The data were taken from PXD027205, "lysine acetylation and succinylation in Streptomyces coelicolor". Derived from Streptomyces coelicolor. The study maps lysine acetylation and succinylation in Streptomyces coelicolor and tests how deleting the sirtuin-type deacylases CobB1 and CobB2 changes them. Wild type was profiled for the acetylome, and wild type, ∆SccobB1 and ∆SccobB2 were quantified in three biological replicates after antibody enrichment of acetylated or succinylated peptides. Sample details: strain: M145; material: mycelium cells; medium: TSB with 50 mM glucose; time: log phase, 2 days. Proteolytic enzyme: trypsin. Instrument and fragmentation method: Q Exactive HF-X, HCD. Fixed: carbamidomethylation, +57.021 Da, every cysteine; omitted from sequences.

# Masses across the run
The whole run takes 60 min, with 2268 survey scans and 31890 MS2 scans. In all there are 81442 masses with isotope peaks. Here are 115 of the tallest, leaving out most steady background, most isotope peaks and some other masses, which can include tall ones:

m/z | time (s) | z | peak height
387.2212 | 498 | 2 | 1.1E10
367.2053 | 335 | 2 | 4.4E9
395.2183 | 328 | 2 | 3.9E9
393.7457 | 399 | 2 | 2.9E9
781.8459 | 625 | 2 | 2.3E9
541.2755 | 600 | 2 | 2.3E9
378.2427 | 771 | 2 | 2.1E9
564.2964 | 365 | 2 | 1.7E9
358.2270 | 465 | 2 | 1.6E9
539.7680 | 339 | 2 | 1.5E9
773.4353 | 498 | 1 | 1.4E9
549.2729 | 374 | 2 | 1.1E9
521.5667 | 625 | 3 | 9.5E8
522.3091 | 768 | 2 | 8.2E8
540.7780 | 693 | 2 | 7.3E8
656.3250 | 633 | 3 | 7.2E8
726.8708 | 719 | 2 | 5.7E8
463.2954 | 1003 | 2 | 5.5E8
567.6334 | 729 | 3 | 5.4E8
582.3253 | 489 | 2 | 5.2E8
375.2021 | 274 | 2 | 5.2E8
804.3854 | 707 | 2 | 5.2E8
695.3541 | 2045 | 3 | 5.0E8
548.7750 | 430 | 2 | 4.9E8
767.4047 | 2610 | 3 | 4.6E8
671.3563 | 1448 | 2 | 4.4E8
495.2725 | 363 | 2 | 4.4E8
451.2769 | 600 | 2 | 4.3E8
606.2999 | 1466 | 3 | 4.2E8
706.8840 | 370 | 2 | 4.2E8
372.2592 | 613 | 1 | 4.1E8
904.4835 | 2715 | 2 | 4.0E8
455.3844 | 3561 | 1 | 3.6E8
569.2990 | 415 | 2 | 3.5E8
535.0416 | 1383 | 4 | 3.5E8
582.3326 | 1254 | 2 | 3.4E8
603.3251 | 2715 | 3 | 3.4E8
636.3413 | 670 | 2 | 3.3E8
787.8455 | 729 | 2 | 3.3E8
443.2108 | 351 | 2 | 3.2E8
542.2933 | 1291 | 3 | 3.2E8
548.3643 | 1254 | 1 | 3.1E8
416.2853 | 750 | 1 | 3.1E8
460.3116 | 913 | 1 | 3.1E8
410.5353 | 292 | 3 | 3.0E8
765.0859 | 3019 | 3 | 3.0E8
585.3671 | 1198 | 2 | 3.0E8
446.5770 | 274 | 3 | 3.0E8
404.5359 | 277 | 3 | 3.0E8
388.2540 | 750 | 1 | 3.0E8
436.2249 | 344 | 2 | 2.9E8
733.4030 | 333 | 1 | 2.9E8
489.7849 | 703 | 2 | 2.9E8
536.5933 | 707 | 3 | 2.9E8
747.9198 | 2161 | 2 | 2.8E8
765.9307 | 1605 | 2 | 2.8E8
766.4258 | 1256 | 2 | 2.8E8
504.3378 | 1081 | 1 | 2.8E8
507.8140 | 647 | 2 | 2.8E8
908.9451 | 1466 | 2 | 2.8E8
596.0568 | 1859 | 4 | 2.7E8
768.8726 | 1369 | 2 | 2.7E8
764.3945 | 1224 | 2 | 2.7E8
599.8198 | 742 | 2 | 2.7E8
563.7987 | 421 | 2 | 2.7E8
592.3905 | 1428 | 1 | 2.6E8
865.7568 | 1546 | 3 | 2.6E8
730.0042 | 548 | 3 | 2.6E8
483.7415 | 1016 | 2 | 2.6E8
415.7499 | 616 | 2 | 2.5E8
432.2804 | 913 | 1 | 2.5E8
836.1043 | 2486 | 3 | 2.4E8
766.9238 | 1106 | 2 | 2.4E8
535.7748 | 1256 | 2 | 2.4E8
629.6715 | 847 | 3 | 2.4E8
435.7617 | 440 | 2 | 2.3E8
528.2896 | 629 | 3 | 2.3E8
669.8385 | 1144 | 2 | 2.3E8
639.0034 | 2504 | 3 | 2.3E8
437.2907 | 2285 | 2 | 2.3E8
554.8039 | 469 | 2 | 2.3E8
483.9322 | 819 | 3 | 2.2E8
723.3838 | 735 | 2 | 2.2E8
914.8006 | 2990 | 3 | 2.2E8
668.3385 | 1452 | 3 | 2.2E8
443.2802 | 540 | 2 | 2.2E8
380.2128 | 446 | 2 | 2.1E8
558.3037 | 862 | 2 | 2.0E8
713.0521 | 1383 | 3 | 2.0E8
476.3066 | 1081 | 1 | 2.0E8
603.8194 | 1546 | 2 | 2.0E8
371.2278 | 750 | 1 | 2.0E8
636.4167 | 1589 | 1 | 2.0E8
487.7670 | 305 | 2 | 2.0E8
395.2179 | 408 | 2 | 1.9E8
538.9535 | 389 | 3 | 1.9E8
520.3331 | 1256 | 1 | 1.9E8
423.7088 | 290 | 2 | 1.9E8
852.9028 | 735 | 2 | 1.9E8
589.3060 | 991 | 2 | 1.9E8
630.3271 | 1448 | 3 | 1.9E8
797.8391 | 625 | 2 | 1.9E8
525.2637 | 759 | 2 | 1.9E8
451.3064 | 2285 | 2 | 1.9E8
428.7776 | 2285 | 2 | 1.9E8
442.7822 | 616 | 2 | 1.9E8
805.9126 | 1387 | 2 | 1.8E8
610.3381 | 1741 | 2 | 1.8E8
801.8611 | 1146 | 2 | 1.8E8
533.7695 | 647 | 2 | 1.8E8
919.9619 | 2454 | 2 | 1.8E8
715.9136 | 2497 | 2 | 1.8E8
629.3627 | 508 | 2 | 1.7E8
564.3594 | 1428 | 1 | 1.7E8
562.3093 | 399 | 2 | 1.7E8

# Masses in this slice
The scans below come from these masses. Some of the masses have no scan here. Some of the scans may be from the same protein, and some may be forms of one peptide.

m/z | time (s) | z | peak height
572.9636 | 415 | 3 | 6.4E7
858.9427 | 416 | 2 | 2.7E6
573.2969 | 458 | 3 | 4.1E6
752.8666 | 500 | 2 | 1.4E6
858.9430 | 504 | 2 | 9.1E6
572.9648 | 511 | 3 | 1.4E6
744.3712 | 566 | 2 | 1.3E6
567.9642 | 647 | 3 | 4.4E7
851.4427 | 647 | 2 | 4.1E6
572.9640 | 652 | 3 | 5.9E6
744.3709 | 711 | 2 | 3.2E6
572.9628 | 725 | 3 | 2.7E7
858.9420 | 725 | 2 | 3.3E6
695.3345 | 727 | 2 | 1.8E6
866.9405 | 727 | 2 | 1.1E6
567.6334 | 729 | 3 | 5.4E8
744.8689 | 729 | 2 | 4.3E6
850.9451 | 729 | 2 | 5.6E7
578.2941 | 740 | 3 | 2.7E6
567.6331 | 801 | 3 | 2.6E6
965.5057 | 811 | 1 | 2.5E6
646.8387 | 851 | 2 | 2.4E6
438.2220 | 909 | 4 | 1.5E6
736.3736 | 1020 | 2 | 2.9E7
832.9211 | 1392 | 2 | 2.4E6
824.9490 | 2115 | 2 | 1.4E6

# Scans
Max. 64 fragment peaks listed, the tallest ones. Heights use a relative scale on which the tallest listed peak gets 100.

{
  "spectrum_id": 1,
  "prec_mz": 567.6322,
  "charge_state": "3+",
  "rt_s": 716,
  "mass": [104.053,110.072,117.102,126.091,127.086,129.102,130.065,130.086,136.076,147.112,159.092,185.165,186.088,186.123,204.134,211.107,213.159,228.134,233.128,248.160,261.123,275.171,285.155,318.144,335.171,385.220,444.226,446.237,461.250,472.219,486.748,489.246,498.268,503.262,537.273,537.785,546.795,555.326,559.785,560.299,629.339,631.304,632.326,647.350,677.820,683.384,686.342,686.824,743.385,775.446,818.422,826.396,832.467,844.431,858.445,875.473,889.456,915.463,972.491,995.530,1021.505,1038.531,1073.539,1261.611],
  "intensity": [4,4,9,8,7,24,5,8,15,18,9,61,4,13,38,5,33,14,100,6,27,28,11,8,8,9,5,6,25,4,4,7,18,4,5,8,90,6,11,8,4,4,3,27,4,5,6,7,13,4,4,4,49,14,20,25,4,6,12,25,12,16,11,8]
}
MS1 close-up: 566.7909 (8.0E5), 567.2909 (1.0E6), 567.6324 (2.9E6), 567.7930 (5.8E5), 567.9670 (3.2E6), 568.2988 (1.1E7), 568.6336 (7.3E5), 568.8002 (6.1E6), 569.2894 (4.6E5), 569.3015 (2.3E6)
Ions assigned: y1 (147.11), y2 (248.16), y3 (385.22), y4 (555.33), y6 (743.39), y7 (844.43), y8 (915.46), y9 (972.49), y9 2+ (486.75), y10 (1073.54), y10 2+ (537.27), y12 (1261.61), y12 2+ (631.30), b2 (213.16), y1-H2O (129.10), y1-NH3 (130.09), y5-NH3 2+ (335.17), y13-NH3 2+ (686.82), a2 (185.17), int(VQG) (285.16), imm M (104.05), imm H (110.07), imm K(ac)-NH3 (126.09)
Peptide candidates:
1. VIVQGMTGATGMK(ac)HTK [99%]
Protein: Succinate--CoA ligase [ADP-forming] subunit alpha (sucD, Q9KY55)

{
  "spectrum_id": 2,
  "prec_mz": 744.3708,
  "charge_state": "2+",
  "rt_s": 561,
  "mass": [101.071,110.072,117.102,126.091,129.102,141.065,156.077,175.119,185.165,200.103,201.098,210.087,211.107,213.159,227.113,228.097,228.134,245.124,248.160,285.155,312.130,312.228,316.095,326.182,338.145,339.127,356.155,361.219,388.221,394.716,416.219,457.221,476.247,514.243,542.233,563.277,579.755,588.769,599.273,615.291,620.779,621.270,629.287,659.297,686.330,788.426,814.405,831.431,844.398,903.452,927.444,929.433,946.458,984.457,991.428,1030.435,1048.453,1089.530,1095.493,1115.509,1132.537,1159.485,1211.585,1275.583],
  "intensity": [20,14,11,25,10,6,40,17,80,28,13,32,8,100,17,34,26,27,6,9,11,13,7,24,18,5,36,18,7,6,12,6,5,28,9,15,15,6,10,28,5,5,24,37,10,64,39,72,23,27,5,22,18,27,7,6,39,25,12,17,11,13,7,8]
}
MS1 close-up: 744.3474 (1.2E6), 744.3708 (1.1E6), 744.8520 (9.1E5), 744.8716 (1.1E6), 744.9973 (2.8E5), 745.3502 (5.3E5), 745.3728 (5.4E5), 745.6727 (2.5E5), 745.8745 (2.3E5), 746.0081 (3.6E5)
Ions assigned: y1 (156.08), y2 (326.18), y3 (457.22), y4 (514.24), y5 (615.29), y6 (686.33), y8 (844.40), y9 (991.43), y10 (1048.45), y12 (1275.58), b2 (213.16), b3 (312.23), y10-CH4SO (984.46), y10-H2O (1030.44), y11-NH3 (1159.49), y11-H2O 2+ (579.76), y12-CH4SO (1211.59), y12-H2O 2+ (629.29), a2 (185.17), int(VQG) (285.16), imm Q (101.07), imm H (110.07), imm K(ac)-NH3 (126.09)
Peptide candidates:
1. VIVQGM(ox)TGATGMK(ac)H [99%]
Protein: Succinate--CoA ligase [ADP-forming] subunit alpha (sucD, Q9KY55)

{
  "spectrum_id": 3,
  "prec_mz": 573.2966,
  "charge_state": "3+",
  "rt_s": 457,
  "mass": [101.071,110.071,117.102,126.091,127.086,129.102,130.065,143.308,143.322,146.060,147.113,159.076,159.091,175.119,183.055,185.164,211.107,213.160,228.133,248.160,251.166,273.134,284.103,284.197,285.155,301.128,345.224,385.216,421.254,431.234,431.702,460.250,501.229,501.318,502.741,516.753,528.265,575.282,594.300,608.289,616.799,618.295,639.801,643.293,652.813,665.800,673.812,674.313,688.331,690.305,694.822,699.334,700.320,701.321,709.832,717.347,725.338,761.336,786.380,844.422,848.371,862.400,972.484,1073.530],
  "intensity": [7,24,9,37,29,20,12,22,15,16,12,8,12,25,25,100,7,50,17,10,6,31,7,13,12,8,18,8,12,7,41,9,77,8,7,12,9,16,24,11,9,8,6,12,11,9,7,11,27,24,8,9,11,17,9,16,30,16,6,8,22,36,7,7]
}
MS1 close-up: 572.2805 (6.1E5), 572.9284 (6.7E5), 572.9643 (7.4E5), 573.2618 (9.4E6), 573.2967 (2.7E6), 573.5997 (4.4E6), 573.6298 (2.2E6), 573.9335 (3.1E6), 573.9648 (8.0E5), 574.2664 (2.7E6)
Ions assigned: y1 (147.11), y2 (248.16), y3 (385.22), y12 2+ (639.80), b2 (213.16), b15 2+ (786.38), y1-H2O (129.10), y13-H2O 2+ (694.82), a2 (185.16), int(VQG) (285.16), imm Q (101.07), imm H (110.07)
Peptide candidates:
1. VIVQGM(ox)TGATGMK(carb)HTK [15%]
2. VIVQGMTGATGM(ox)K(carb)HTK [15%]
The doubt is over which residue is modified.
Protein: Succinate--CoA ligase [ADP-forming] subunit alpha (sucD, Q9KY55), if the peptide is right

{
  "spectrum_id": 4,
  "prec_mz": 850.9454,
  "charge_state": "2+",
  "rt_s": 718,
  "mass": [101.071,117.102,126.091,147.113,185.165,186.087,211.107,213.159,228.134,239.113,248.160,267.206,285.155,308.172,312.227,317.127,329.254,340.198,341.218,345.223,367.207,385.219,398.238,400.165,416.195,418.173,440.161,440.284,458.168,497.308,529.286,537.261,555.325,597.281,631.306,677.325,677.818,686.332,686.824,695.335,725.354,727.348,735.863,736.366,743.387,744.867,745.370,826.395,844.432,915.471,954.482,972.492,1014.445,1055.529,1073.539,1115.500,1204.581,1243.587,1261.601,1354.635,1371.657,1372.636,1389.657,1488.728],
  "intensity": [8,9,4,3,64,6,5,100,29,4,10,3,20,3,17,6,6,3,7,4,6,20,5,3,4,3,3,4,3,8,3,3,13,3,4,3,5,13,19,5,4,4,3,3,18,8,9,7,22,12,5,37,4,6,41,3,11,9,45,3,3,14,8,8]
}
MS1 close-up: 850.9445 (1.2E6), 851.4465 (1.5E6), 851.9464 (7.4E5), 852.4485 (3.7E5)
The same neutral mass as scan 1, at another charge and at about the same time. Recurring here: scan 1's y4, y6, y7, y8, y9, y10, y12 and y12 2+.
Ions assigned: y1 (147.11), y2 (248.16), y3 (385.22), y4 (555.33), y6 (743.39), y7 (844.43), y8 (915.47), y9 (972.49), y10 (1073.54), y11 (1204.58), y12 (1261.60), y12 2+ (631.31), y13 (1389.66), y13 2+ (695.34), y14 (1488.73), y14 2+ (744.87), b2 (213.16), b3 (312.23), b4 (440.28), b5 (497.31), y3-H2O (367.21), y9-H2O (954.48), y10-H2O (1055.53), y12-H2O (1243.59), y13-H2O (1371.66), y13-NH3 (1372.64), y13-H2O 2+ (686.33), y13-NH3 2+ (686.82), y14-H2O 2+ (735.86), a2 (185.17), int(QG) (186.09), int(VQ) (228.13), int(HT) (239.11), int(VQG) (285.16), int(K(ac)H) (308.17), int(QGM) (317.13), int(IVQ) (341.22), int(IVQG) (398.24), int(VQGM) (416.20), int(QGMT) (418.17), imm Q (101.07), imm K(ac)-NH3 (126.09), y14-H2O 2+ isotope (736.37), y14 2+ isotope (745.37)
Peptide candidates:
1. VIVQGMTGATGMK(ac)HTK [99%]
Protein: Succinate--CoA ligase [ADP-forming] subunit alpha (sucD, Q9KY55)

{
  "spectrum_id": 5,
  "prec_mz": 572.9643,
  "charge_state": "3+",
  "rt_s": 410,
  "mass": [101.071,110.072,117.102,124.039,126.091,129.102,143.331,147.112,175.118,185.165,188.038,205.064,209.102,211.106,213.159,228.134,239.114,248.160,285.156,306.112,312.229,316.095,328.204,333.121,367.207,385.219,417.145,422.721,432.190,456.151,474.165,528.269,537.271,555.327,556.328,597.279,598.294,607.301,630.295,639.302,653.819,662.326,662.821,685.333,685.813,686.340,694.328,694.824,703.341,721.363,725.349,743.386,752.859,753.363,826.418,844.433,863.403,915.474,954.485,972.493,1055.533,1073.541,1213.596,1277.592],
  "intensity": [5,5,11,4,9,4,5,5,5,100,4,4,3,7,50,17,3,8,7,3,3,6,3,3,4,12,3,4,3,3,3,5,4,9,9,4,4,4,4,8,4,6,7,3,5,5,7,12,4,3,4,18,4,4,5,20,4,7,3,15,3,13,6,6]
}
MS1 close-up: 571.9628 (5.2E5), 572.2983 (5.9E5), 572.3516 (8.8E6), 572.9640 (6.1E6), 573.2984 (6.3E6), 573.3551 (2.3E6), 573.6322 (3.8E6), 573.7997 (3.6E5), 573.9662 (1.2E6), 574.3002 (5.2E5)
Relative to scan 4, this peptide measures about 15.99 Da heavier. Shared peaks include scan 4's y2, y3, y4, y6, y7, y8, y9 and y10. Moved by the same mass, divided by the ion's charge: that scan's y12 to 1277.59, y12 2+ to 639.30, y14 2+ to 752.86.
Ions assigned: y1 (147.11), y2 (248.16), y3 (385.22), y4 (555.33), y6 (743.39), y7 (844.43), y7 2+ (422.72), y8 (915.47), y9 (972.49), y10 (1073.54), y10 2+ (537.27), y12 (1277.59), y12 2+ (639.30), y14 2+ (752.86), b2 (213.16), b3 (312.23), y1-H2O (129.10), y3-H2O (367.21), y7-H2O (826.42), y9-H2O (954.49), y10-H2O (1055.53), y10-H2O 2+ (528.27), y12-CH4SO (1213.60), y12-CH4SO 2+ (607.30), y12-H2O 2+ (630.30), y13-H2O 2+ (694.33), y13-NH3 2+ (694.82), a2 (185.17), int(GM(ox)) (205.06), int(VQ) (228.13), int(HT) (239.11), int(VQG) (285.16), int(GM(ox)T) (306.11), int(QGM(ox)) (333.12), int(VQGM(ox)) (432.19), imm Q (101.07), imm H (110.07), imm K(ac)-NH3 (126.09), y14 2+ isotope (753.36)
Peptide candidates:
1. VIVQGM(ox)TGATGMK(ac)HTK [99%]
Protein: Succinate--CoA ligase [ADP-forming] subunit alpha (sucD, Q9KY55)

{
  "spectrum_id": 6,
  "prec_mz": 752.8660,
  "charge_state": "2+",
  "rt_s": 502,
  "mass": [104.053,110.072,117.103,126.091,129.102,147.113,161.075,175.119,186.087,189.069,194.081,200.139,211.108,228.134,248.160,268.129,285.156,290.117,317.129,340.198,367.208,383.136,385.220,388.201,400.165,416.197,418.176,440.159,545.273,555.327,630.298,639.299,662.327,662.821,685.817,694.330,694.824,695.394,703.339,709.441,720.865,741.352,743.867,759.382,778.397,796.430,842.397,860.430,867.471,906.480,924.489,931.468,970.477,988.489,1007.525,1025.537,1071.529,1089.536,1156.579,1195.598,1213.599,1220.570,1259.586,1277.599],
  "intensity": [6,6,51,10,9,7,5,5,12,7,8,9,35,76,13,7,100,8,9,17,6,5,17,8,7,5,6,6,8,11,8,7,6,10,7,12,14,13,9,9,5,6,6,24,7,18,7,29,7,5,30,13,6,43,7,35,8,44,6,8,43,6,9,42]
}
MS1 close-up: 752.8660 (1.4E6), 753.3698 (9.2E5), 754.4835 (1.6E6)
Compared with scan 5, the neutral mass is about 212.15 Da lighter. Recurring here: scan 5's y1, y2, y3, y4, y12 and y12 2+.
Ions assigned: y1 (147.11), y2 (248.16), y3 (385.22), y4 (555.33), y6 (759.38), y7 (860.43), y8 (931.47), y9 (988.49), y10 (1089.54), y10 2+ (545.27), y11 (1220.57), y12 (1277.60), y12 2+ (639.30), y13 2+ (703.34), b2 (228.13), b3 (285.16), b4 (416.20), y1-H2O (129.10), y3-H2O (367.21), y7-CH4SO (796.43), y8-CH4SO (867.47), y9-CH4SO (924.49), y9-H2O (970.48), y10-CH4SO (1025.54), y10-H2O (1071.53), y11-CH4SO (1156.58), y12-CH4SO (1213.60), y12-H2O (1259.59), y12-H2O 2+ (630.30), y13-H2O 2+ (694.33), y13-NH3 2+ (694.82), b2-NH3 (211.11), b3-NH3 (268.13), a2 (200.14), a4 (388.20), precursor-CH4SO 2+ (720.87), precursor-H2O 2+ (743.87), int(GM-CO) (161.08), int(QG) (186.09), int(GM) (189.07), int(GMT) (290.12), int(QGM) (317.13), int(QGMT) (418.18), imm M (104.05), imm H (110.07), imm K(ac)-NH3 (126.09)
Peptide candidates:
1. VQGMTGATGM(ox)K(ac)HTK [99%]
Protein: Succinate--CoA ligase [ADP-forming] subunit alpha (sucD, Q9KY55)

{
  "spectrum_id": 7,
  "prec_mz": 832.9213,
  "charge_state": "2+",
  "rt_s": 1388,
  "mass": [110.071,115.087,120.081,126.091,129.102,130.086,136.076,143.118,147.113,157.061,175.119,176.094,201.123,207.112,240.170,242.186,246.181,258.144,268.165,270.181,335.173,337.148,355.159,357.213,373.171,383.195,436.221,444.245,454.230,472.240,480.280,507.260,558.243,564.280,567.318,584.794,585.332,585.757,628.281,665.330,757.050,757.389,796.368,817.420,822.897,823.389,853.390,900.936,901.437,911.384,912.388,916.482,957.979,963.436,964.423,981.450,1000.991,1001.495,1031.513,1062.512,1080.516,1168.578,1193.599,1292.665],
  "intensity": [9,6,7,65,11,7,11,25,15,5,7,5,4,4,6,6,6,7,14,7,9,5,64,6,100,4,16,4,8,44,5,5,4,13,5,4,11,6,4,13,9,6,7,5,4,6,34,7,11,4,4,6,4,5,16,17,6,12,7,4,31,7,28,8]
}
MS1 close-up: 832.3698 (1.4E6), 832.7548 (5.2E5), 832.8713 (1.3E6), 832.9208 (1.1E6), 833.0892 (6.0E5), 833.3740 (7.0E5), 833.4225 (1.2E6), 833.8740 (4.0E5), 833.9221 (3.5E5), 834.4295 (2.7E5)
Ions assigned: y1 (147.11), y3 (335.17), y4 (436.22), y5 (507.26), y6 (564.28), y7 (665.33), y8 (796.37), y9 (853.39), y10 (981.45), y11 (1080.52), y12 (1193.60), y13 (1292.67), b3 (373.17), b4 (472.24), y1-H2O (129.10), y1-NH3 (130.09), y10-H2O (963.44), y10-NH3 (964.42), y11-H2O (1062.51), b3-H2O (355.16), b4-H2O (454.23), b5-H2O (567.32), a4 (444.25), int(K(ac)V-CO) (242.19), int(SK(ac)) (258.14), int(K(ac)V) (270.18), int(SK(ac)V) (357.21), imm K(ac)-NH3 (126.09), imm K(ac) (143.12)
Peptide candidates:
1. DSK(ac)VIVQGMTGATGMK [99%]
Protein: Succinate--CoA ligase [ADP-forming] subunit alpha (sucD, Q9KY55)

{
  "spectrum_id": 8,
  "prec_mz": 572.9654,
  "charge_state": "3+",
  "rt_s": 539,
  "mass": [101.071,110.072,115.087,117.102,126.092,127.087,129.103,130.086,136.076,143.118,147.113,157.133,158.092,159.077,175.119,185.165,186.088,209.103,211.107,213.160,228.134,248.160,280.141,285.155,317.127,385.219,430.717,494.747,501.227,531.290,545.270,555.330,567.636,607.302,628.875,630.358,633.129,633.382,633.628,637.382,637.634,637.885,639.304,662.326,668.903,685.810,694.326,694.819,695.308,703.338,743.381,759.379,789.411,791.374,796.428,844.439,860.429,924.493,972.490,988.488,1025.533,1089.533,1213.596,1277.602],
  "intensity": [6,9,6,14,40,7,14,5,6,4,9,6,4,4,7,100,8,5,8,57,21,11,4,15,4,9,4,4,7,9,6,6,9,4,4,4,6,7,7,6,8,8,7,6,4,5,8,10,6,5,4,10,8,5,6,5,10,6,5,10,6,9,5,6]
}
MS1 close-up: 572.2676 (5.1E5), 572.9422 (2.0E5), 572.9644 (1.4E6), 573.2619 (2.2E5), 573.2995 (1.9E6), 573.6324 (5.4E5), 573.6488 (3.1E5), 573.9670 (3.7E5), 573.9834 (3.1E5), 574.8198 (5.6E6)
The same precursor as scan 5, but 2 min later. A modification may sit on another residue here, which would move the fragments between the two sites. The peaks in common include that scan's b2, y1, y2, y3, y12 and y12 2+.
Ions assigned: y1 (147.11), y2 (248.16), y3 (385.22), y6 (759.38), y7 (860.43), y7 2+ (430.72), y9 (988.49), y9 2+ (494.75), y10 (1089.53), y10 2+ (545.27), y12 (1277.60), y12 2+ (639.30), y13 2+ (703.34), b2 (213.16), y1-H2O (129.10), y1-NH3 (130.09), y7-CH4SO (796.43), y9-CH4SO (924.49), y10-CH4SO (1025.53), y12-CH4SO (1213.60), y12-CH4SO 2+ (607.30), y13-H2O 2+ (694.33), y13-NH3 2+ (694.82), a2 (185.17), int(QG-CO) (158.09), int(TG) (159.08), int(QG) (186.09), int(VQ) (228.13), int(VQG) (285.16), int(QGM) (317.13), imm Q (101.07), imm H (110.07), imm K(ac)-NH3 (126.09), imm K(ac) (143.12)
Peptide candidates:
1. VIVQGMTGATGM(ox)K(ac)HTK [99%]
Protein: Succinate--CoA ligase [ADP-forming] subunit alpha (sucD, Q9KY55)

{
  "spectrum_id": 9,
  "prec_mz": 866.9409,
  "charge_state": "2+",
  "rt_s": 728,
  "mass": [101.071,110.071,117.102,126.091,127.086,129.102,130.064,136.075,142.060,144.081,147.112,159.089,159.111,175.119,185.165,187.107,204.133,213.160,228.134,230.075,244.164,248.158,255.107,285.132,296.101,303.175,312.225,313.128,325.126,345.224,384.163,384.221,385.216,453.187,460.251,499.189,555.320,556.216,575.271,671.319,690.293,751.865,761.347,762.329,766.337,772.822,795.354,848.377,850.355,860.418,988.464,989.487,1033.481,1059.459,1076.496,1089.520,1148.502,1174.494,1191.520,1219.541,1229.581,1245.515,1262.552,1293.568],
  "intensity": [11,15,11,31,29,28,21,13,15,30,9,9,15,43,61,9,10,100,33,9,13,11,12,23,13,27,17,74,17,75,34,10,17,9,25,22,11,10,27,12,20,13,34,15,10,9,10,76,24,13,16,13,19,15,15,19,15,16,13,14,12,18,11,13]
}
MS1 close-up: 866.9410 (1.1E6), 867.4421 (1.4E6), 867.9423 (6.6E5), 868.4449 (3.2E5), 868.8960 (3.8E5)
Compared with scan 8, this peptide measures about 15.99 Da heavier. The peaks in common include scan 8's b2, y1, y2, y3, y7 and y10. Shifted by that mass: scan 8's y12 to 1293.57.
Ions assigned: y1 (147.11), y2 (248.16), y3 (385.22), y4 (555.32), y7 (860.42), y9 (988.46), y10 (1089.52), y12 (1293.57), b2 (213.16), b3 (312.23), y1-H2O (129.10), y11-NH3 (1219.54), y12-CH4SO (1229.58), y14-H2O 2+ (751.87), a2 (185.17), imm Q (101.07), imm H (110.07), imm K(ac)-NH3 (126.09)
Peptide candidates:
1. VIVQGM(ox)TGATGM(ox)K(ac)HTK [99%]
Protein: Succinate--CoA ligase [ADP-forming] subunit alpha (sucD, Q9KY55)

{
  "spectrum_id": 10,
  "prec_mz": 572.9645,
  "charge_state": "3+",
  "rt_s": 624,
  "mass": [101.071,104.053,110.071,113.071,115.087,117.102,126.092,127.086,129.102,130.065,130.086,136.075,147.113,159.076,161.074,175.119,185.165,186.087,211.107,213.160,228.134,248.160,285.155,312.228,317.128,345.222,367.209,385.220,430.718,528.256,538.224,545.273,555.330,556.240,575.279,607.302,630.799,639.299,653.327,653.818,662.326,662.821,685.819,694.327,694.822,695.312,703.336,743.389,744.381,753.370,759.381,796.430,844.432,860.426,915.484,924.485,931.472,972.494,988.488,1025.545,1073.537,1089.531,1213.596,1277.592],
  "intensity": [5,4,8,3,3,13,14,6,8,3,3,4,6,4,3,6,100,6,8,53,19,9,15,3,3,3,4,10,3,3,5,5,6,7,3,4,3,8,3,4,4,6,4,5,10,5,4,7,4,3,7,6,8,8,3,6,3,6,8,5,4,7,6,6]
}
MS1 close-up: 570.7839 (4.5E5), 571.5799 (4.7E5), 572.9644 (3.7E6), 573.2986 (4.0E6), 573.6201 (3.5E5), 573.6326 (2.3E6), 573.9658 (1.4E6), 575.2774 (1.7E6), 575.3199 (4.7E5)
Same precursor as scan 5, but 4 min later. A modification may sit on another residue here, which would move the fragments between the two sites. Shared peaks include scan 5's b2, b3, y1, y2, y3, y4, y12 and y12 2+.
Ions assigned: y1 (147.11), y2 (248.16), y3 (385.22), y4 (555.33), y6 (759.38), y7 (860.43), y7 2+ (430.72), y8 (931.47), y9 (988.49), y10 (1089.53), y10 2+ (545.27), y12 (1277.59), y12 2+ (639.30), y13 2+ (703.34), b2 (213.16), b3 (312.23), y1-H2O (129.10), y1-NH3 (130.09), y3-H2O (367.21), y7-CH4SO (796.43), y9-CH4SO (924.49), y12-CH4SO (1213.60), y12-CH4SO 2+ (607.30), y13-H2O 2+ (694.33), y13-NH3 2+ (694.82), a2 (185.17), int(TG) (159.08), int(QG) (186.09), int(VQ) (228.13), int(VQG) (285.16), int(QGM) (317.13), imm Q (101.07), imm M (104.05), imm H (110.07), imm K(ac)-NH3 (126.09)
Peptide candidates:
1. VIVQGMTGATGM(ox)K(ac)HTK [98%]
Protein: Succinate--CoA ligase [ADP-forming] subunit alpha (sucD, Q9KY55)

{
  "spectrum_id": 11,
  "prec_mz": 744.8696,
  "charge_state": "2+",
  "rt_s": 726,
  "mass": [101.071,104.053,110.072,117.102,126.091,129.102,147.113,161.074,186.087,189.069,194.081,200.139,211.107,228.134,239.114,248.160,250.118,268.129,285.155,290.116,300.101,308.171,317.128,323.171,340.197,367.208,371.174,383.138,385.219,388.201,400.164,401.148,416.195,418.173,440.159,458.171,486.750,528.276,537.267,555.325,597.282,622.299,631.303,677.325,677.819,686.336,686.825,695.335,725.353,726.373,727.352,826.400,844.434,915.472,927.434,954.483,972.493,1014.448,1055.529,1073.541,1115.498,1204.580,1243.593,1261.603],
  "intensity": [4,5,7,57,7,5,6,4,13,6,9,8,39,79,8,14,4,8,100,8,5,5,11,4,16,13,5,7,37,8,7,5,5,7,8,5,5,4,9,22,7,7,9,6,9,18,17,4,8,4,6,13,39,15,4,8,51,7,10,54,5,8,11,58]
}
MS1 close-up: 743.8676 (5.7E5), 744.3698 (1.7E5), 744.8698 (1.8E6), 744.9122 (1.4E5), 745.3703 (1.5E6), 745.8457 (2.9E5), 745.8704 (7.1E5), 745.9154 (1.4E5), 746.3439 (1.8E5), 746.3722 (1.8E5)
Compared with scan 6, this peptide measures about 15.99 Da lighter. Shared peaks include scan 6's b2, b3, b4, y1, y2, y3 and y4. Moved by the same mass: that scan's y7 to 844.43, y8 to 915.47, y9 to 972.49, y10 to 1073.54, y11 to 1204.58.
Ions assigned: y1 (147.11), y2 (248.16), y3 (385.22), y4 (555.33), y7 (844.43), y8 (915.47), y9 (972.49), y9 2+ (486.75), y10 (1073.54), y11 (1204.58), y12 (1261.60), y12 2+ (631.30), y13 2+ (695.34), b2 (228.13), b3 (285.16), b4 (416.20), y1-H2O (129.10), y3-H2O (367.21), y9-H2O (954.48), y10-H2O (1055.53), y12-H2O (1243.59), y12-H2O 2+ (622.30), y13-NH3 2+ (686.83), b2-NH3 (211.11), b3-NH3 (268.13), a2 (200.14), a4 (388.20), int(GM-CO) (161.07), int(QG) (186.09), int(GM) (189.07), int(HT) (239.11), int(GMT) (290.12), int(K(ac)H) (308.17), int(QGM) (317.13), int(QGMT) (418.17), imm Q (101.07), imm M (104.05), imm H (110.07), imm K(ac)-NH3 (126.09)
Peptide candidates:
1. VQGMTGATGMK(ac)HTK [99%]
Protein: Succinate--CoA ligase [ADP-forming] subunit alpha (sucD, Q9KY55)

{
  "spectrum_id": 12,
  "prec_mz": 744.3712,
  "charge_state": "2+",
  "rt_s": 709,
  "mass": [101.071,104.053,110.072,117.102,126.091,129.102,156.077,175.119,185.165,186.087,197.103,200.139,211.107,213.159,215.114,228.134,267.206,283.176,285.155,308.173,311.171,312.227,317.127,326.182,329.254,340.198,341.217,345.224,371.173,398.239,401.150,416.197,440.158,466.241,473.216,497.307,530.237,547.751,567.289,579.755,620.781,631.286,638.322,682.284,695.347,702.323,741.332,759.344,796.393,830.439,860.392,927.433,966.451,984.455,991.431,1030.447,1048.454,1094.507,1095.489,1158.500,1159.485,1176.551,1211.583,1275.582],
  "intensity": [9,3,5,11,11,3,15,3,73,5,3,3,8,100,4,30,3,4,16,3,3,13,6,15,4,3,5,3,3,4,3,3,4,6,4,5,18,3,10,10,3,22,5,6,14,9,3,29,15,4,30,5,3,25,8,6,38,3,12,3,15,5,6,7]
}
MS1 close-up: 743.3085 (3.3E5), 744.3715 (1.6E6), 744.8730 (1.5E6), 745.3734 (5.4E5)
Same precursor as scan 2, but 2 min later. A modification may sit on another residue here, which would move the fragments between the two sites. The peaks in common include scan 2's b2, b3, y1, y2, y9, y10 and y12.
Ions assigned: y1 (156.08), y2 (326.18), y3 (473.22), y4 (530.24), y5 (631.29), y6 (702.32), y7 (759.34), y8 (860.39), y9 (991.43), y10 (1048.45), y12 (1275.58), b2 (213.16), b3 (312.23), b5 (497.31), y2-H2O (308.17), y4-CH4SO (466.24), y5-CH4SO (567.29), y6-CH4SO (638.32), y7-CH4SO (695.35), y7-H2O (741.33), y7-H2O 2+ (371.17), y8-CH4SO (796.39), y9-CH4SO (927.43), y10-CH4SO (984.46), y10-H2O (1030.45), y11-H2O (1158.50), y11-NH3 (1159.49), y11-H2O 2+ (579.76), y12-CH4SO (1211.58), a2 (185.17), int(QG) (186.09), int(VQ-CO) (200.14), int(VQ) (228.13), int(VQG) (285.16), int(QGM) (317.13), int(IVQ) (341.22), int(IVQG) (398.24), int(VQGM) (416.20), imm Q (101.07), imm M (104.05), imm H (110.07), imm K(ac)-NH3 (126.09)
Peptide candidates:
1. VIVQGMTGATGM(ox)K(ac)H [99%]
Protein: Succinate--CoA ligase [ADP-forming] subunit alpha (sucD, Q9KY55)

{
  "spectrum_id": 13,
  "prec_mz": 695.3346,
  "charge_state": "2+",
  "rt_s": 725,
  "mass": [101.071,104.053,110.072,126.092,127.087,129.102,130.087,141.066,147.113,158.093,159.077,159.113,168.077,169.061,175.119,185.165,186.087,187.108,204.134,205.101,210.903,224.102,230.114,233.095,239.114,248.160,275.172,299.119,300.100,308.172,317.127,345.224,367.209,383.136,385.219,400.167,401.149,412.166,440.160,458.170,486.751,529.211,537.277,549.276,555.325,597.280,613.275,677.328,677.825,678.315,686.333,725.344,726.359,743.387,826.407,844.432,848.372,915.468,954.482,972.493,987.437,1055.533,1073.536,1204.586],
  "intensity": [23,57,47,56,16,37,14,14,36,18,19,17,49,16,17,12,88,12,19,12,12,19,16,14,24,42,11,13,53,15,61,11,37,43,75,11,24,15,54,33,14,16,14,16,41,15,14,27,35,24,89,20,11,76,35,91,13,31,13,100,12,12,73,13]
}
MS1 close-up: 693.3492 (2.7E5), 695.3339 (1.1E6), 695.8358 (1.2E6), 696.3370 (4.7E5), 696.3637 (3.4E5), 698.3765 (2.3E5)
Against scan 11, the neutral mass is about 99.07 Da lighter. The two peak together, so the shorter may have broken off the longer in the ion source. The peaks in common include that scan's y3, y4, y7, y8, y9, y9 2+, y10 and y11. Shifted by that mass: that scan's b3 to 186.09 (b2 here), b4 to 317.13 (b3 here).
Ions assigned: y1 (147.11), y2 (248.16), y3 (385.22), y4 (555.33), y6 (743.39), y7 (844.43), y8 (915.47), y9 (972.49), y9 2+ (486.75), y10 (1073.54), y10 2+ (537.28), y11 (1204.59), b2 (186.09), b3 (317.13), y1-H2O (129.10), y1-NH3 (130.09), y3-H2O (367.21), y6-NH3 (726.36), y9-H2O (954.48), y10-H2O (1055.53), b2-H2O (168.08), b2-NH3 (169.06), b3-H2O (299.12), b3-NH3 (300.10), b4-H2O (400.17), b4-NH3 (401.15), b5-NH3 (458.17), b6-NH3 (529.21), b10-H2O (987.44), b12-H2O 2+ (613.28), a1 (101.07), a2 (158.09), precursor-H2O 2+ (686.33), int(TG-H2O) (141.07), int(TG) (159.08), int(MT-CO) (205.10), int(TGA) (230.11), int(MT) (233.10), int(HT) (239.11), int(K(ac)H) (308.17), imm M (104.05), imm H (110.07), imm K(ac)-NH3 (126.09)
Peptide candidates:
1. QGMTGATGMK(ac)HTK [99%]
Protein: Succinate--CoA ligase [ADP-forming] subunit alpha (sucD, Q9KY55)

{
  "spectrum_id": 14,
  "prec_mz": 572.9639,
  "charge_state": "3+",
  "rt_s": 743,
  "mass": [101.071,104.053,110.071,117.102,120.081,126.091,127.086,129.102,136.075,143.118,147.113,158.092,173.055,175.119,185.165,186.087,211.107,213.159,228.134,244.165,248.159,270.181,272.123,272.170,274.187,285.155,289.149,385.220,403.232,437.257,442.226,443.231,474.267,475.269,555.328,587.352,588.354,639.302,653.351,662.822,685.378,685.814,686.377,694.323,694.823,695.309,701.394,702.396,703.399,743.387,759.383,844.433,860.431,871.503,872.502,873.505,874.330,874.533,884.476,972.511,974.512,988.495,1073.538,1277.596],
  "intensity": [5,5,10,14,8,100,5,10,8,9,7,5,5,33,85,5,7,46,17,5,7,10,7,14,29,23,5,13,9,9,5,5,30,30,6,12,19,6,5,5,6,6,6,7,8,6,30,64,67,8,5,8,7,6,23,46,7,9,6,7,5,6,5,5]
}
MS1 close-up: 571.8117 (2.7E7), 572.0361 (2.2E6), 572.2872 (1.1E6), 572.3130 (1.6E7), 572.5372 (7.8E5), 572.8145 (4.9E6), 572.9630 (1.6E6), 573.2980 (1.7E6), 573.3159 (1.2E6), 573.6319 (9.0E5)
The same precursor as scan 5, but 6 min later. Recurring here: scan 5's y2, y3, y4, y6, y7, y10, y12 and y12 2+.
Ions assigned: y1 (147.11), y2 (248.16), y3 (385.22), y4 (555.33), y6 (743.39), y7 (844.43), y10 (1073.54), y12 (1277.60), y12 2+ (639.30), b2 (213.16), y1-H2O (129.10), y13-H2O 2+ (694.32), y13-NH3 2+ (694.82), a2 (185.17), int(VQG) (285.16), imm Q (101.07), imm M (104.05), imm H (110.07), imm K(ac)-NH3 (126.09), imm K(ac) (143.12)
Peptide candidates:
1. VIVQGM(ox)TGATGMK(ac)HTK [85%]
2. VIVQGMTGATGM(ox)K(ac)HTK [10%]
The doubt is over which residue is modified.
Protein: Succinate--CoA ligase [ADP-forming] subunit alpha (sucD, Q9KY55)

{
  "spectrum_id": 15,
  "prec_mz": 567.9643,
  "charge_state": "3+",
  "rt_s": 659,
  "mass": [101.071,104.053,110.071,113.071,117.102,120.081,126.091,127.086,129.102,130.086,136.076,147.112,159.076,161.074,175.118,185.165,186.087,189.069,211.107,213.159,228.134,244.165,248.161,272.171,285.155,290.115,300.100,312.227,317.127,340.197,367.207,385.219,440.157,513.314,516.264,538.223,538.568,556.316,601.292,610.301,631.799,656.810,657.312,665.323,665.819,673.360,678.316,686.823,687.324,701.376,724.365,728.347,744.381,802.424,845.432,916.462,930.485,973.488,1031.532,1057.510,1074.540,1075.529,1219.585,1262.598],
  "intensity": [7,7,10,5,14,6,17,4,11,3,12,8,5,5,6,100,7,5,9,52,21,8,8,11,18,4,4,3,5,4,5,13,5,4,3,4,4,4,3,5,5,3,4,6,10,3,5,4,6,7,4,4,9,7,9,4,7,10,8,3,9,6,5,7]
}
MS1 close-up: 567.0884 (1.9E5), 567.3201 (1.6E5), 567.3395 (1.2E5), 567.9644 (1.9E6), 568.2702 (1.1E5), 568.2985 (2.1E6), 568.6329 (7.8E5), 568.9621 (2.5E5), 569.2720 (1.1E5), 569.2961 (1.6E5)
Relative to scan 4, this peptide measures about 0.99 Da heavier. Shared peaks include that scan's b2, b3, y1, y2 and y3. Moved by the same mass: that scan's y4 to 556.32, y6 to 744.38, y7 to 845.43, y8 to 916.46, y9 to 973.49.
Ions assigned: y1 (147.11), y2 (248.16), y3 (385.22), y4 (556.32), y6 (744.38), y7 (845.43), y8 (916.46), y9 (973.49), y10 (1074.54), y12 (1262.60), y12 2+ (631.80), b2 (213.16), b3 (312.23), y1-H2O (129.10), y1-NH3 (130.09), y3-H2O (367.21), y10-NH3 (1057.51), y13-H2O 2+ (686.82), y13-NH3 2+ (687.32), a2 (185.17), int(TG) (159.08), int(GM-CO) (161.07), int(QG) (186.09), int(GM) (189.07), int(VQ) (228.13), int(VQG) (285.16), int(GMT) (290.12), int(QGM) (317.13), imm Q (101.07), imm M (104.05), imm H (110.07)
Peptide candidates:
1. VIVQGMTGATGMK(carb)HTK [80%]
Protein: Succinate--CoA ligase [ADP-forming] subunit alpha (sucD, Q9KY55), if the peptide is right

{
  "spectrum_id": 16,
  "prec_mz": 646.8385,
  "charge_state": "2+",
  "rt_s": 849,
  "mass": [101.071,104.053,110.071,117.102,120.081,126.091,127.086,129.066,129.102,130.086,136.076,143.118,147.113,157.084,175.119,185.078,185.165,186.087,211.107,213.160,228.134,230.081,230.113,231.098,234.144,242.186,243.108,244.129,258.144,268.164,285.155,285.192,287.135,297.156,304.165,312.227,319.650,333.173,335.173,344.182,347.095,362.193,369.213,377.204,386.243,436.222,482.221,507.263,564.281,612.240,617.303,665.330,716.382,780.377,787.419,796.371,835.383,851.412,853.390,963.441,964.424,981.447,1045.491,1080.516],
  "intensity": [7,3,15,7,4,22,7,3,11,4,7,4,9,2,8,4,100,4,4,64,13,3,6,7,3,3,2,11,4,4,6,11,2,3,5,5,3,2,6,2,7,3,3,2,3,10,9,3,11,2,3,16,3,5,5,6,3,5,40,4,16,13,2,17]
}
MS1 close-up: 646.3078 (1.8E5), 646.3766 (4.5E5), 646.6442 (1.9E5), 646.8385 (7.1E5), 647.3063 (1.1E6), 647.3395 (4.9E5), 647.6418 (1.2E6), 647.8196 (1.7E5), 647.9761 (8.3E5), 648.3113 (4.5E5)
Relative to scan 7, the neutral mass is about 372.17 Da lighter. Recurring here: that scan's y4, y5, y6, y7, y8, y9, y10 and y11.
Ions assigned: y1 (147.11), y3 (335.17), y4 (436.22), y5 (507.26), y6 (564.28), y7 (665.33), y8 (796.37), y9 (853.39), y10 (981.45), y11 (1080.52), b2 (213.16), b3 (312.23), y1-H2O (129.10), y1-NH3 (130.09), y9-H2O (835.38), y10-H2O (963.44), y10-NH3 (964.42), y10-H2O 2+ (482.22), a2 (185.17), int(GA) (129.07), int(QG) (186.09), int(VQ) (228.13), int(TGA) (230.11), int(VQG) (285.16), int(GATG) (287.14), imm Q (101.07), imm M (104.05)
Peptide candidates:
1. VIVQGMTGATGMK [99%]
Protein: Succinate--CoA ligase [ADP-forming] subunit alpha (sucD, Q9KY55)

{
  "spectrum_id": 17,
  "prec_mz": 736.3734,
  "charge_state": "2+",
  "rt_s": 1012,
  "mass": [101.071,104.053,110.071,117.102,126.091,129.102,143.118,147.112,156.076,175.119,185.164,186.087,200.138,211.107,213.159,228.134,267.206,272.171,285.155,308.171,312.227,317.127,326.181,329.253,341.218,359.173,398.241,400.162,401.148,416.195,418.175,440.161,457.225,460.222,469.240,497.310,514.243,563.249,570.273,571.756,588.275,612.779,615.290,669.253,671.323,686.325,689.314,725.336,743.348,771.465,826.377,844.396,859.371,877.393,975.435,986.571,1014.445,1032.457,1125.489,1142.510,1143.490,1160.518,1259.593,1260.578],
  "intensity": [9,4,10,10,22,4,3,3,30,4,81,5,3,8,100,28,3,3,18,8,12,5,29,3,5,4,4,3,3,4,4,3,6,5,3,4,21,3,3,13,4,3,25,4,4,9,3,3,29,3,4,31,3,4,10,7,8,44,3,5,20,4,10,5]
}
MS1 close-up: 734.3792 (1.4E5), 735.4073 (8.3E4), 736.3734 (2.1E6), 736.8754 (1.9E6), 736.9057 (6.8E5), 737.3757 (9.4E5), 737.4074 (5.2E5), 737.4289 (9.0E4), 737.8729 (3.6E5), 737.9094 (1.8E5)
Relative to scan 2, the neutral mass is about 15.99 Da lighter. Recurring here: that scan's b3, y1, y2, y3, y4, y5, y6 and y8. Moved by the same mass: scan 2's y9 to 975.44, y10 to 1032.46, y12 to 1259.59.
Ions assigned: y1 (156.08), y2 (326.18), y3 (457.23), y4 (514.24), y5 (615.29), y6 (686.33), y7 (743.35), y8 (844.40), y9 (975.44), y10 (1032.46), y11 (1160.52), y12 (1259.59), b2 (213.16), b3 (312.23), b5 (497.31), y2-H2O (308.17), y7-H2O (725.34), y10-H2O (1014.45), y11-H2O (1142.51), y11-NH3 (1143.49), y11-H2O 2+ (571.76), a2 (185.16), int(QG) (186.09), int(VQ-CO) (200.14), int(VQ) (228.13), int(VQG) (285.16), int(QGM) (317.13), int(IVQ) (341.22), int(GMK(ac)) (359.17), int(IVQG) (398.24), int(VQGM) (416.20), int(QGMT) (418.18), int(TGMK(ac)) (460.22), imm Q (101.07), imm M (104.05), imm H (110.07), imm K(ac)-NH3 (126.09), imm K(ac) (143.12)
Peptide candidates:
1. VIVQGMTGATGMK(ac)H [99%]
Protein: Succinate--CoA ligase [ADP-forming] subunit alpha (sucD, Q9KY55)

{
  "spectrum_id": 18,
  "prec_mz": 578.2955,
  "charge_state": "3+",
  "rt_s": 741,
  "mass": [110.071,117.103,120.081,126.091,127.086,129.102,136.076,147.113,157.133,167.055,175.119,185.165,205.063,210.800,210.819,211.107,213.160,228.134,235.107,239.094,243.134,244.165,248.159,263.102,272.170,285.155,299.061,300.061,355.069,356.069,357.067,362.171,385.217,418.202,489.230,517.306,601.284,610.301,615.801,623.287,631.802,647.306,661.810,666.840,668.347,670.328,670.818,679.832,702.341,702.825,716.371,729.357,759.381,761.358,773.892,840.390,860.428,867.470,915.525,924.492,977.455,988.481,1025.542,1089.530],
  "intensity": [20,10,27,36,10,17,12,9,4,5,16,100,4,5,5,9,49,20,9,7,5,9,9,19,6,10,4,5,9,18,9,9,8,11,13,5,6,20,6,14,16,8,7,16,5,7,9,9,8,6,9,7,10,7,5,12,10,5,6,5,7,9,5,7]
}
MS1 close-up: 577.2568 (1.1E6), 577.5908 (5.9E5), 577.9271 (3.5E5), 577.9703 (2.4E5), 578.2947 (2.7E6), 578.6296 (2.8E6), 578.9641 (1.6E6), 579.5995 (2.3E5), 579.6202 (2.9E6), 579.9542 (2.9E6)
Same neutral mass as scan 9, in a different charge state and at about the same time. Shared peaks include that scan's b2, y1, y2, y3, y7, y9 and y10.
Ions assigned: y1 (147.11), y2 (248.16), y3 (385.22), y6 (759.38), y7 (860.43), y9 (988.48), y10 (1089.53), y12 2+ (647.31), b2 (213.16), y1-H2O (129.10), y8-CH4SO (867.47), y9-CH4SO (924.49), y10-CH4SO (1025.54), y13-NH3 2+ (702.83), a2 (185.17), int(VQG) (285.16), imm H (110.07), imm K(ac)-NH3 (126.09)
Peptide candidates:
1. VIVQGM(ox)TGATGM(ox)K(ac)HTK [99%]
Protein: Succinate--CoA ligase [ADP-forming] subunit alpha (sucD, Q9KY55)

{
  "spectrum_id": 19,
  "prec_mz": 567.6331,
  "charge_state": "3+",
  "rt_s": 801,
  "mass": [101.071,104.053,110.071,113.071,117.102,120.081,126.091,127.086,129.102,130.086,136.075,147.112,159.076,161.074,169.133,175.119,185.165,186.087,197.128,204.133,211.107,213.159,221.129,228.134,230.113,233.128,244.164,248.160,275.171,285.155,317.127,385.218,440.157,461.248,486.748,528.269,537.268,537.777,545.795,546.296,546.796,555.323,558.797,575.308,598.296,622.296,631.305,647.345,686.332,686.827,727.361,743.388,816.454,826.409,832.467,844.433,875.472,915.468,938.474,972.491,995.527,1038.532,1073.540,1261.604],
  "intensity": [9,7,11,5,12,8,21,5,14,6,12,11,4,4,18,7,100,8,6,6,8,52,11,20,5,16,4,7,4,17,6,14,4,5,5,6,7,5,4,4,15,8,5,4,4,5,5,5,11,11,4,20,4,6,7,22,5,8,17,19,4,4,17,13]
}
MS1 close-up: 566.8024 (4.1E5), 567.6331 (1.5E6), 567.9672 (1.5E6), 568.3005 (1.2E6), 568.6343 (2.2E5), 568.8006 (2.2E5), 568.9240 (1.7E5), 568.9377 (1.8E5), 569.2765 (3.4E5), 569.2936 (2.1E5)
Same neutral mass as scan 4, in a different charge state. The peaks in common include scan 4's y4, y6, y7, y8, y9, y10, y12 and y12 2+.
Ions assigned: y1 (147.11), y2 (248.16), y3 (385.22), y4 (555.32), y6 (743.39), y7 (844.43), y8 (915.47), y9 (972.49), y9 2+ (486.75), y10 (1073.54), y10 2+ (537.27), y12 (1261.60), y12 2+ (631.31), b2 (213.16), b14 2+ (727.36), y1-H2O (129.10), y1-NH3 (130.09), y10-H2O 2+ (528.27), y12-H2O 2+ (622.30), y13-H2O 2+ (686.33), y13-NH3 2+ (686.83), a2 (185.17), int(TG) (159.08), int(QG) (186.09), int(VQ) (228.13), int(TGA) (230.11), int(VQG) (285.16), int(QGM) (317.13), imm Q (101.07), imm M (104.05), imm H (110.07), imm K(ac)-NH3 (126.09)
Peptide candidates:
1. VIVQGMTGATGMK(ac)HTK [99%]
Protein: Succinate--CoA ligase [ADP-forming] subunit alpha (sucD, Q9KY55)

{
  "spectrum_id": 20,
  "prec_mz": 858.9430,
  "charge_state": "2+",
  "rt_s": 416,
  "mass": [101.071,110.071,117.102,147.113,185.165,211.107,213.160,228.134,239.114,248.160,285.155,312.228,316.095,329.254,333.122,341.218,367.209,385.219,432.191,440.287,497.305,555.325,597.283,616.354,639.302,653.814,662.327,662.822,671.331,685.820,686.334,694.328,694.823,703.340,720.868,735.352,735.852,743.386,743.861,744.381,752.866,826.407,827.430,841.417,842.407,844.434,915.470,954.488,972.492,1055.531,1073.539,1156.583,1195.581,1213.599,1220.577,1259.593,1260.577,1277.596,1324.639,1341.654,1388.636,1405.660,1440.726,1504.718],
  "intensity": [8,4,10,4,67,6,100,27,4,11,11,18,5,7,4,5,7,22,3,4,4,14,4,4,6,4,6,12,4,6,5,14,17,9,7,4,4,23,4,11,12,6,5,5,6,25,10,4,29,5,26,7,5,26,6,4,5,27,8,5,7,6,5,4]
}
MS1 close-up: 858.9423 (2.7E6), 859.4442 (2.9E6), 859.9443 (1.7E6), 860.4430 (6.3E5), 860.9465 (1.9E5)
The same neutral mass as scan 10, in a different charge state, but 3 min earlier. A modification may sit on another residue here, which would move the fragments between the two sites. The peaks in common include scan 10's b2, b3, y1, y2, y3, y4, y12 and y12 2+.
Ions assigned: y1 (147.11), y2 (248.16), y3 (385.22), y4 (555.33), y6 (743.39), y7 (844.43), y8 (915.47), y9 (972.49), y10 (1073.54), y11 (1220.58), y12 (1277.60), y12 2+ (639.30), y13 (1405.66), y14 (1504.72), y14 2+ (752.87), b2 (213.16), b3 (312.23), b4 (440.29), b5 (497.31), y3-H2O (367.21), y9-H2O (954.49), y10-H2O (1055.53), y11-CH4SO (1156.58), y12-CH4SO (1213.60), y12-H2O (1259.59), y12-NH3 (1260.58), y13-CH4SO (1341.65), y13-NH3 (1388.64), y13-H2O 2+ (694.33), y13-NH3 2+ (694.82), y14-CH4SO (1440.73), y14-CH4SO 2+ (720.87), y14-H2O 2+ (743.86), a2 (185.17), int(VQ) (228.13), int(HT) (239.11), int(VQG) (285.16), int(QGM(ox)) (333.12), int(IVQ) (341.22), int(VQGM(ox)) (432.19), imm Q (101.07), imm H (110.07)
Peptide candidates:
1. VIVQGM(ox)TGATGMK(ac)HTK [99%]
Protein: Succinate--CoA ligase [ADP-forming] subunit alpha (sucD, Q9KY55)

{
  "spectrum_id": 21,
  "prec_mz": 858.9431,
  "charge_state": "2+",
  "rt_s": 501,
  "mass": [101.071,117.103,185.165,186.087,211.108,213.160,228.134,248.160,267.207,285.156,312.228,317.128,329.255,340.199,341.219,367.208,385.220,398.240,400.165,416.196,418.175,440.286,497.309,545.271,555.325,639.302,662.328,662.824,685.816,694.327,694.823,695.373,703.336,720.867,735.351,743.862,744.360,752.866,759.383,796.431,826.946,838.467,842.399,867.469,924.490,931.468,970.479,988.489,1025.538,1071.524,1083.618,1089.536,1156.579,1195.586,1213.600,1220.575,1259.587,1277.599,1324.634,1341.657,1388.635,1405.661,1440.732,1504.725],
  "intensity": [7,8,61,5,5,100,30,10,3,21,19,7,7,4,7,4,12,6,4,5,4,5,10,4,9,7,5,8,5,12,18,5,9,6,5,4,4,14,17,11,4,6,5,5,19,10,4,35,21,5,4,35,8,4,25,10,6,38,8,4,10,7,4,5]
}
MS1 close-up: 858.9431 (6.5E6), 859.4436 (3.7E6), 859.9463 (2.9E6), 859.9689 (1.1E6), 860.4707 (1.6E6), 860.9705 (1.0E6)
The same neutral mass as scan 10, at another charge, but 2 min earlier. Recurring here: scan 10's y6, y8, y9, y10, y10 2+, y12, y12 2+ and y13 2+.
Ions assigned: y2 (248.16), y3 (385.22), y4 (555.33), y6 (759.38), y8 (931.47), y9 (988.49), y10 (1089.54), y10 2+ (545.27), y11 (1220.58), y12 (1277.60), y12 2+ (639.30), y13 (1405.66), y13 2+ (703.34), y14 (1504.73), y14 2+ (752.87), b2 (213.16), b3 (312.23), b4 (440.29), b5 (497.31), y3-H2O (367.21), y7-CH4SO (796.43), y8-CH4SO (867.47), y9-CH4SO (924.49), y9-H2O (970.48), y10-CH4SO (1025.54), y10-H2O (1071.52), y11-CH4SO (1156.58), y12-CH4SO (1213.60), y12-H2O (1259.59), y13-CH4SO (1341.66), y13-NH3 (1388.64), y13-H2O 2+ (694.33), y13-NH3 2+ (694.82), y14-CH4SO (1440.73), y14-CH4SO 2+ (720.87), y14-H2O 2+ (743.86), y14-NH3 2+ (744.36), a2 (185.17), precursor-CH4SO 2+ (826.95), int(QG) (186.09), int(VQ) (228.13), int(VQG) (285.16), int(QGM) (317.13), int(IVQ) (341.22), int(IVQG) (398.24), int(VQGM) (416.20), int(QGMT) (418.18), imm Q (101.07)
Peptide candidates:
1. VIVQGMTGATGM(ox)K(ac)HTK [99%]
Protein: Succinate--CoA ligase [ADP-forming] subunit alpha (sucD, Q9KY55)

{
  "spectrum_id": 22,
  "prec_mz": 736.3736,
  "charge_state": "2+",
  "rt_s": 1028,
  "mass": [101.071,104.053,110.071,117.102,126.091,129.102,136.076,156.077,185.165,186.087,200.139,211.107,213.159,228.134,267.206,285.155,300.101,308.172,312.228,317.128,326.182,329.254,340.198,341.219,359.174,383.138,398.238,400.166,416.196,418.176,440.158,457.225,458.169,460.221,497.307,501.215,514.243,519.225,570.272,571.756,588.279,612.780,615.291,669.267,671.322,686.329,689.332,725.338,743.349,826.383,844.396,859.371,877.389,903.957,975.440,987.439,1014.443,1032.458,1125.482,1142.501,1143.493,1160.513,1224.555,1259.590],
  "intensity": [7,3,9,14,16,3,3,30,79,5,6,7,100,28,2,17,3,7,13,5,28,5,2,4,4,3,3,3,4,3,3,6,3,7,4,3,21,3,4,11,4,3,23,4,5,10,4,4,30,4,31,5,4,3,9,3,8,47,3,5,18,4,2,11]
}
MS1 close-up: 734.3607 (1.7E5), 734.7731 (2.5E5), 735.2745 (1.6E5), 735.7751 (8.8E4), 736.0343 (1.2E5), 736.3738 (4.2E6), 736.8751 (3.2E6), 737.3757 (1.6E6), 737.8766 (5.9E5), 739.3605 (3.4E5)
The same precursor as scan 17 and at about the same time. Shared peaks include scan 17's y5, y6, y7, y8, y9, y10, y11 and y12.
Ions assigned: y1 (156.08), y2 (326.18), y3 (457.23), y4 (514.24), y5 (615.29), y6 (686.33), y7 (743.35), y8 (844.40), y9 (975.44), y10 (1032.46), y11 (1160.51), y12 (1259.59), b2 (213.16), b3 (312.23), b5 (497.31), y2-H2O (308.17), y7-H2O (725.34), y8-H2O (826.38), y10-H2O (1014.44), y11-H2O (1142.50), y11-NH3 (1143.49), y11-H2O 2+ (571.76), a2 (185.17), int(QG) (186.09), int(VQ-CO) (200.14), int(VQ) (228.13), int(VQG) (285.16), int(QGM) (317.13), int(IVQ) (341.22), int(GMK(ac)) (359.17), int(IVQG) (398.24), int(VQGM) (416.20), int(QGMT) (418.18), int(TGMK(ac)) (460.22), imm Q (101.07), imm M (104.05), imm H (110.07), imm K(ac)-NH3 (126.09)
Peptide candidates:
1. VIVQGMTGATGMK(ac)H [99%]
Protein: Succinate--CoA ligase [ADP-forming] subunit alpha (sucD, Q9KY55)

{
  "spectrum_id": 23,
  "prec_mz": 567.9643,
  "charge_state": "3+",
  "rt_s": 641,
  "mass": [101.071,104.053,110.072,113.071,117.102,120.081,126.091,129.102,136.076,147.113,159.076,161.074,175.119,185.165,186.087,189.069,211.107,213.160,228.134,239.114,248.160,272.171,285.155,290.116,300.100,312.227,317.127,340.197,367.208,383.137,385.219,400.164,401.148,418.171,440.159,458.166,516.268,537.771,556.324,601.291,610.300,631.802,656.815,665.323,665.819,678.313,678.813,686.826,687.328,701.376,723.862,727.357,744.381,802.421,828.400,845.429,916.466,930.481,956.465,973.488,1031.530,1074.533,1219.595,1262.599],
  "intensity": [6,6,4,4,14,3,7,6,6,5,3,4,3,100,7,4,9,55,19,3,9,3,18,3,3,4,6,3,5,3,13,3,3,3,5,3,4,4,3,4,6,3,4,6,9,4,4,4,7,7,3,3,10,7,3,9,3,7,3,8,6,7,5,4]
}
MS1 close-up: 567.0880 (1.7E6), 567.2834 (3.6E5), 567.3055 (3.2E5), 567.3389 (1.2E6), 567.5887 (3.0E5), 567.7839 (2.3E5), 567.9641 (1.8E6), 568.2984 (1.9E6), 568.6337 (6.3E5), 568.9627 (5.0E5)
Relative to scan 19, the neutral mass is about 0.99 Da heavier. Shared peaks include that scan's b2, y1, y2 and y3. Shifted by that mass: that scan's y4 to 556.32, y6 to 744.38, y7 to 845.43, y8 to 916.47, y9 to 973.49.
Ions assigned: y1 (147.11), y2 (248.16), y3 (385.22), y4 (556.32), y6 (744.38), y7 (845.43), y8 (916.47), y9 (973.49), y10 (1074.53), y10 2+ (537.77), y12 (1262.60), y12 2+ (631.80), b2 (213.16), b3 (312.23), y1-H2O (129.10), y3-H2O (367.21), y6-NH3 (727.36), y7-NH3 (828.40), y9-NH3 (956.47), y13-H2O 2+ (686.83), a2 (185.17), int(TG) (159.08), int(GM-CO) (161.07), int(QG) (186.09), int(GM) (189.07), int(VQ) (228.13), int(HT) (239.11), int(VQG) (285.16), int(GMT) (290.12), int(QGM) (317.13), imm Q (101.07), imm M (104.05), imm H (110.07)
Peptide candidates:
1. VIVQGMTGATGMK(carb)HTK [90%]
Protein: Succinate--CoA ligase [ADP-forming] subunit alpha (sucD, Q9KY55)

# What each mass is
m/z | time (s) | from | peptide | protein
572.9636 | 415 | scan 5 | VIVQGM(ox)TGATGMK(ac)HTK | sucD
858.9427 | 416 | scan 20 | VIVQGM(ox)TGATGMK(ac)HTK | sucD
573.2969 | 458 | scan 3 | VIVQGM(ox)TGATGMK(carb)HTK (only a guess) | sucD, if the peptide is right
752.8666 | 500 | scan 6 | VQGMTGATGM(ox)K(ac)HTK | sucD
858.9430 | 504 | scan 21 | VIVQGMTGATGM(ox)K(ac)HTK | sucD
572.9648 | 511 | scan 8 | VIVQGMTGATGM(ox)K(ac)HTK | sucD
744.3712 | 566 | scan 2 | VIVQGM(ox)TGATGMK(ac)H | sucD
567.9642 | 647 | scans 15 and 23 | VIVQGMTGATGMK(carb)HTK | sucD
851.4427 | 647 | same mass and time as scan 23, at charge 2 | VIVQGMTGATGMK(carb)HTK | sucD
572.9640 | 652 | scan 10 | VIVQGMTGATGM(ox)K(ac)HTK | sucD
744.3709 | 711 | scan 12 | VIVQGMTGATGM(ox)K(ac)H | sucD
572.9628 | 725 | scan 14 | VIVQGM(ox)TGATGMK(ac)HTK (site uncertain) | sucD
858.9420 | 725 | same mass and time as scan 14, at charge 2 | VIVQGM(ox)TGATGMK(ac)HTK (site uncertain) | sucD
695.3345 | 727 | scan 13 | QGMTGATGMK(ac)HTK | sucD
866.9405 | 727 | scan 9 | VIVQGM(ox)TGATGM(ox)K(ac)HTK | sucD
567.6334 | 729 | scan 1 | VIVQGMTGATGMK(ac)HTK | sucD
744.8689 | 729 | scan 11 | VQGMTGATGMK(ac)HTK | sucD
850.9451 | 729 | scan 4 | VIVQGMTGATGMK(ac)HTK | sucD
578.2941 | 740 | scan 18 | VIVQGM(ox)TGATGM(ox)K(ac)HTK | sucD
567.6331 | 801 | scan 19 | VIVQGMTGATGMK(ac)HTK | sucD
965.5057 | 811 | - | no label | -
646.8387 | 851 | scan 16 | VIVQGMTGATGMK | sucD
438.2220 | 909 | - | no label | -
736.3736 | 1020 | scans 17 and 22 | VIVQGMTGATGMK(ac)H | sucD
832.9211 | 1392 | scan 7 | DSK(ac)VIVQGMTGATGMK | sucD
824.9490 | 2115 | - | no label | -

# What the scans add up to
- Scans 1, 2, 4, 5, 6, 7, 8, 9, 10, 11, 12, 13, 14, 16, 17, 18, 19, 20, 21, 22 and 23: 6 peptides of Succinate--CoA ligase [ADP-forming] subunit alpha (sucD, Q9KY55). These scans cover residues 8-26 of its 294 residues. Scans 3 and 15 may belong here too.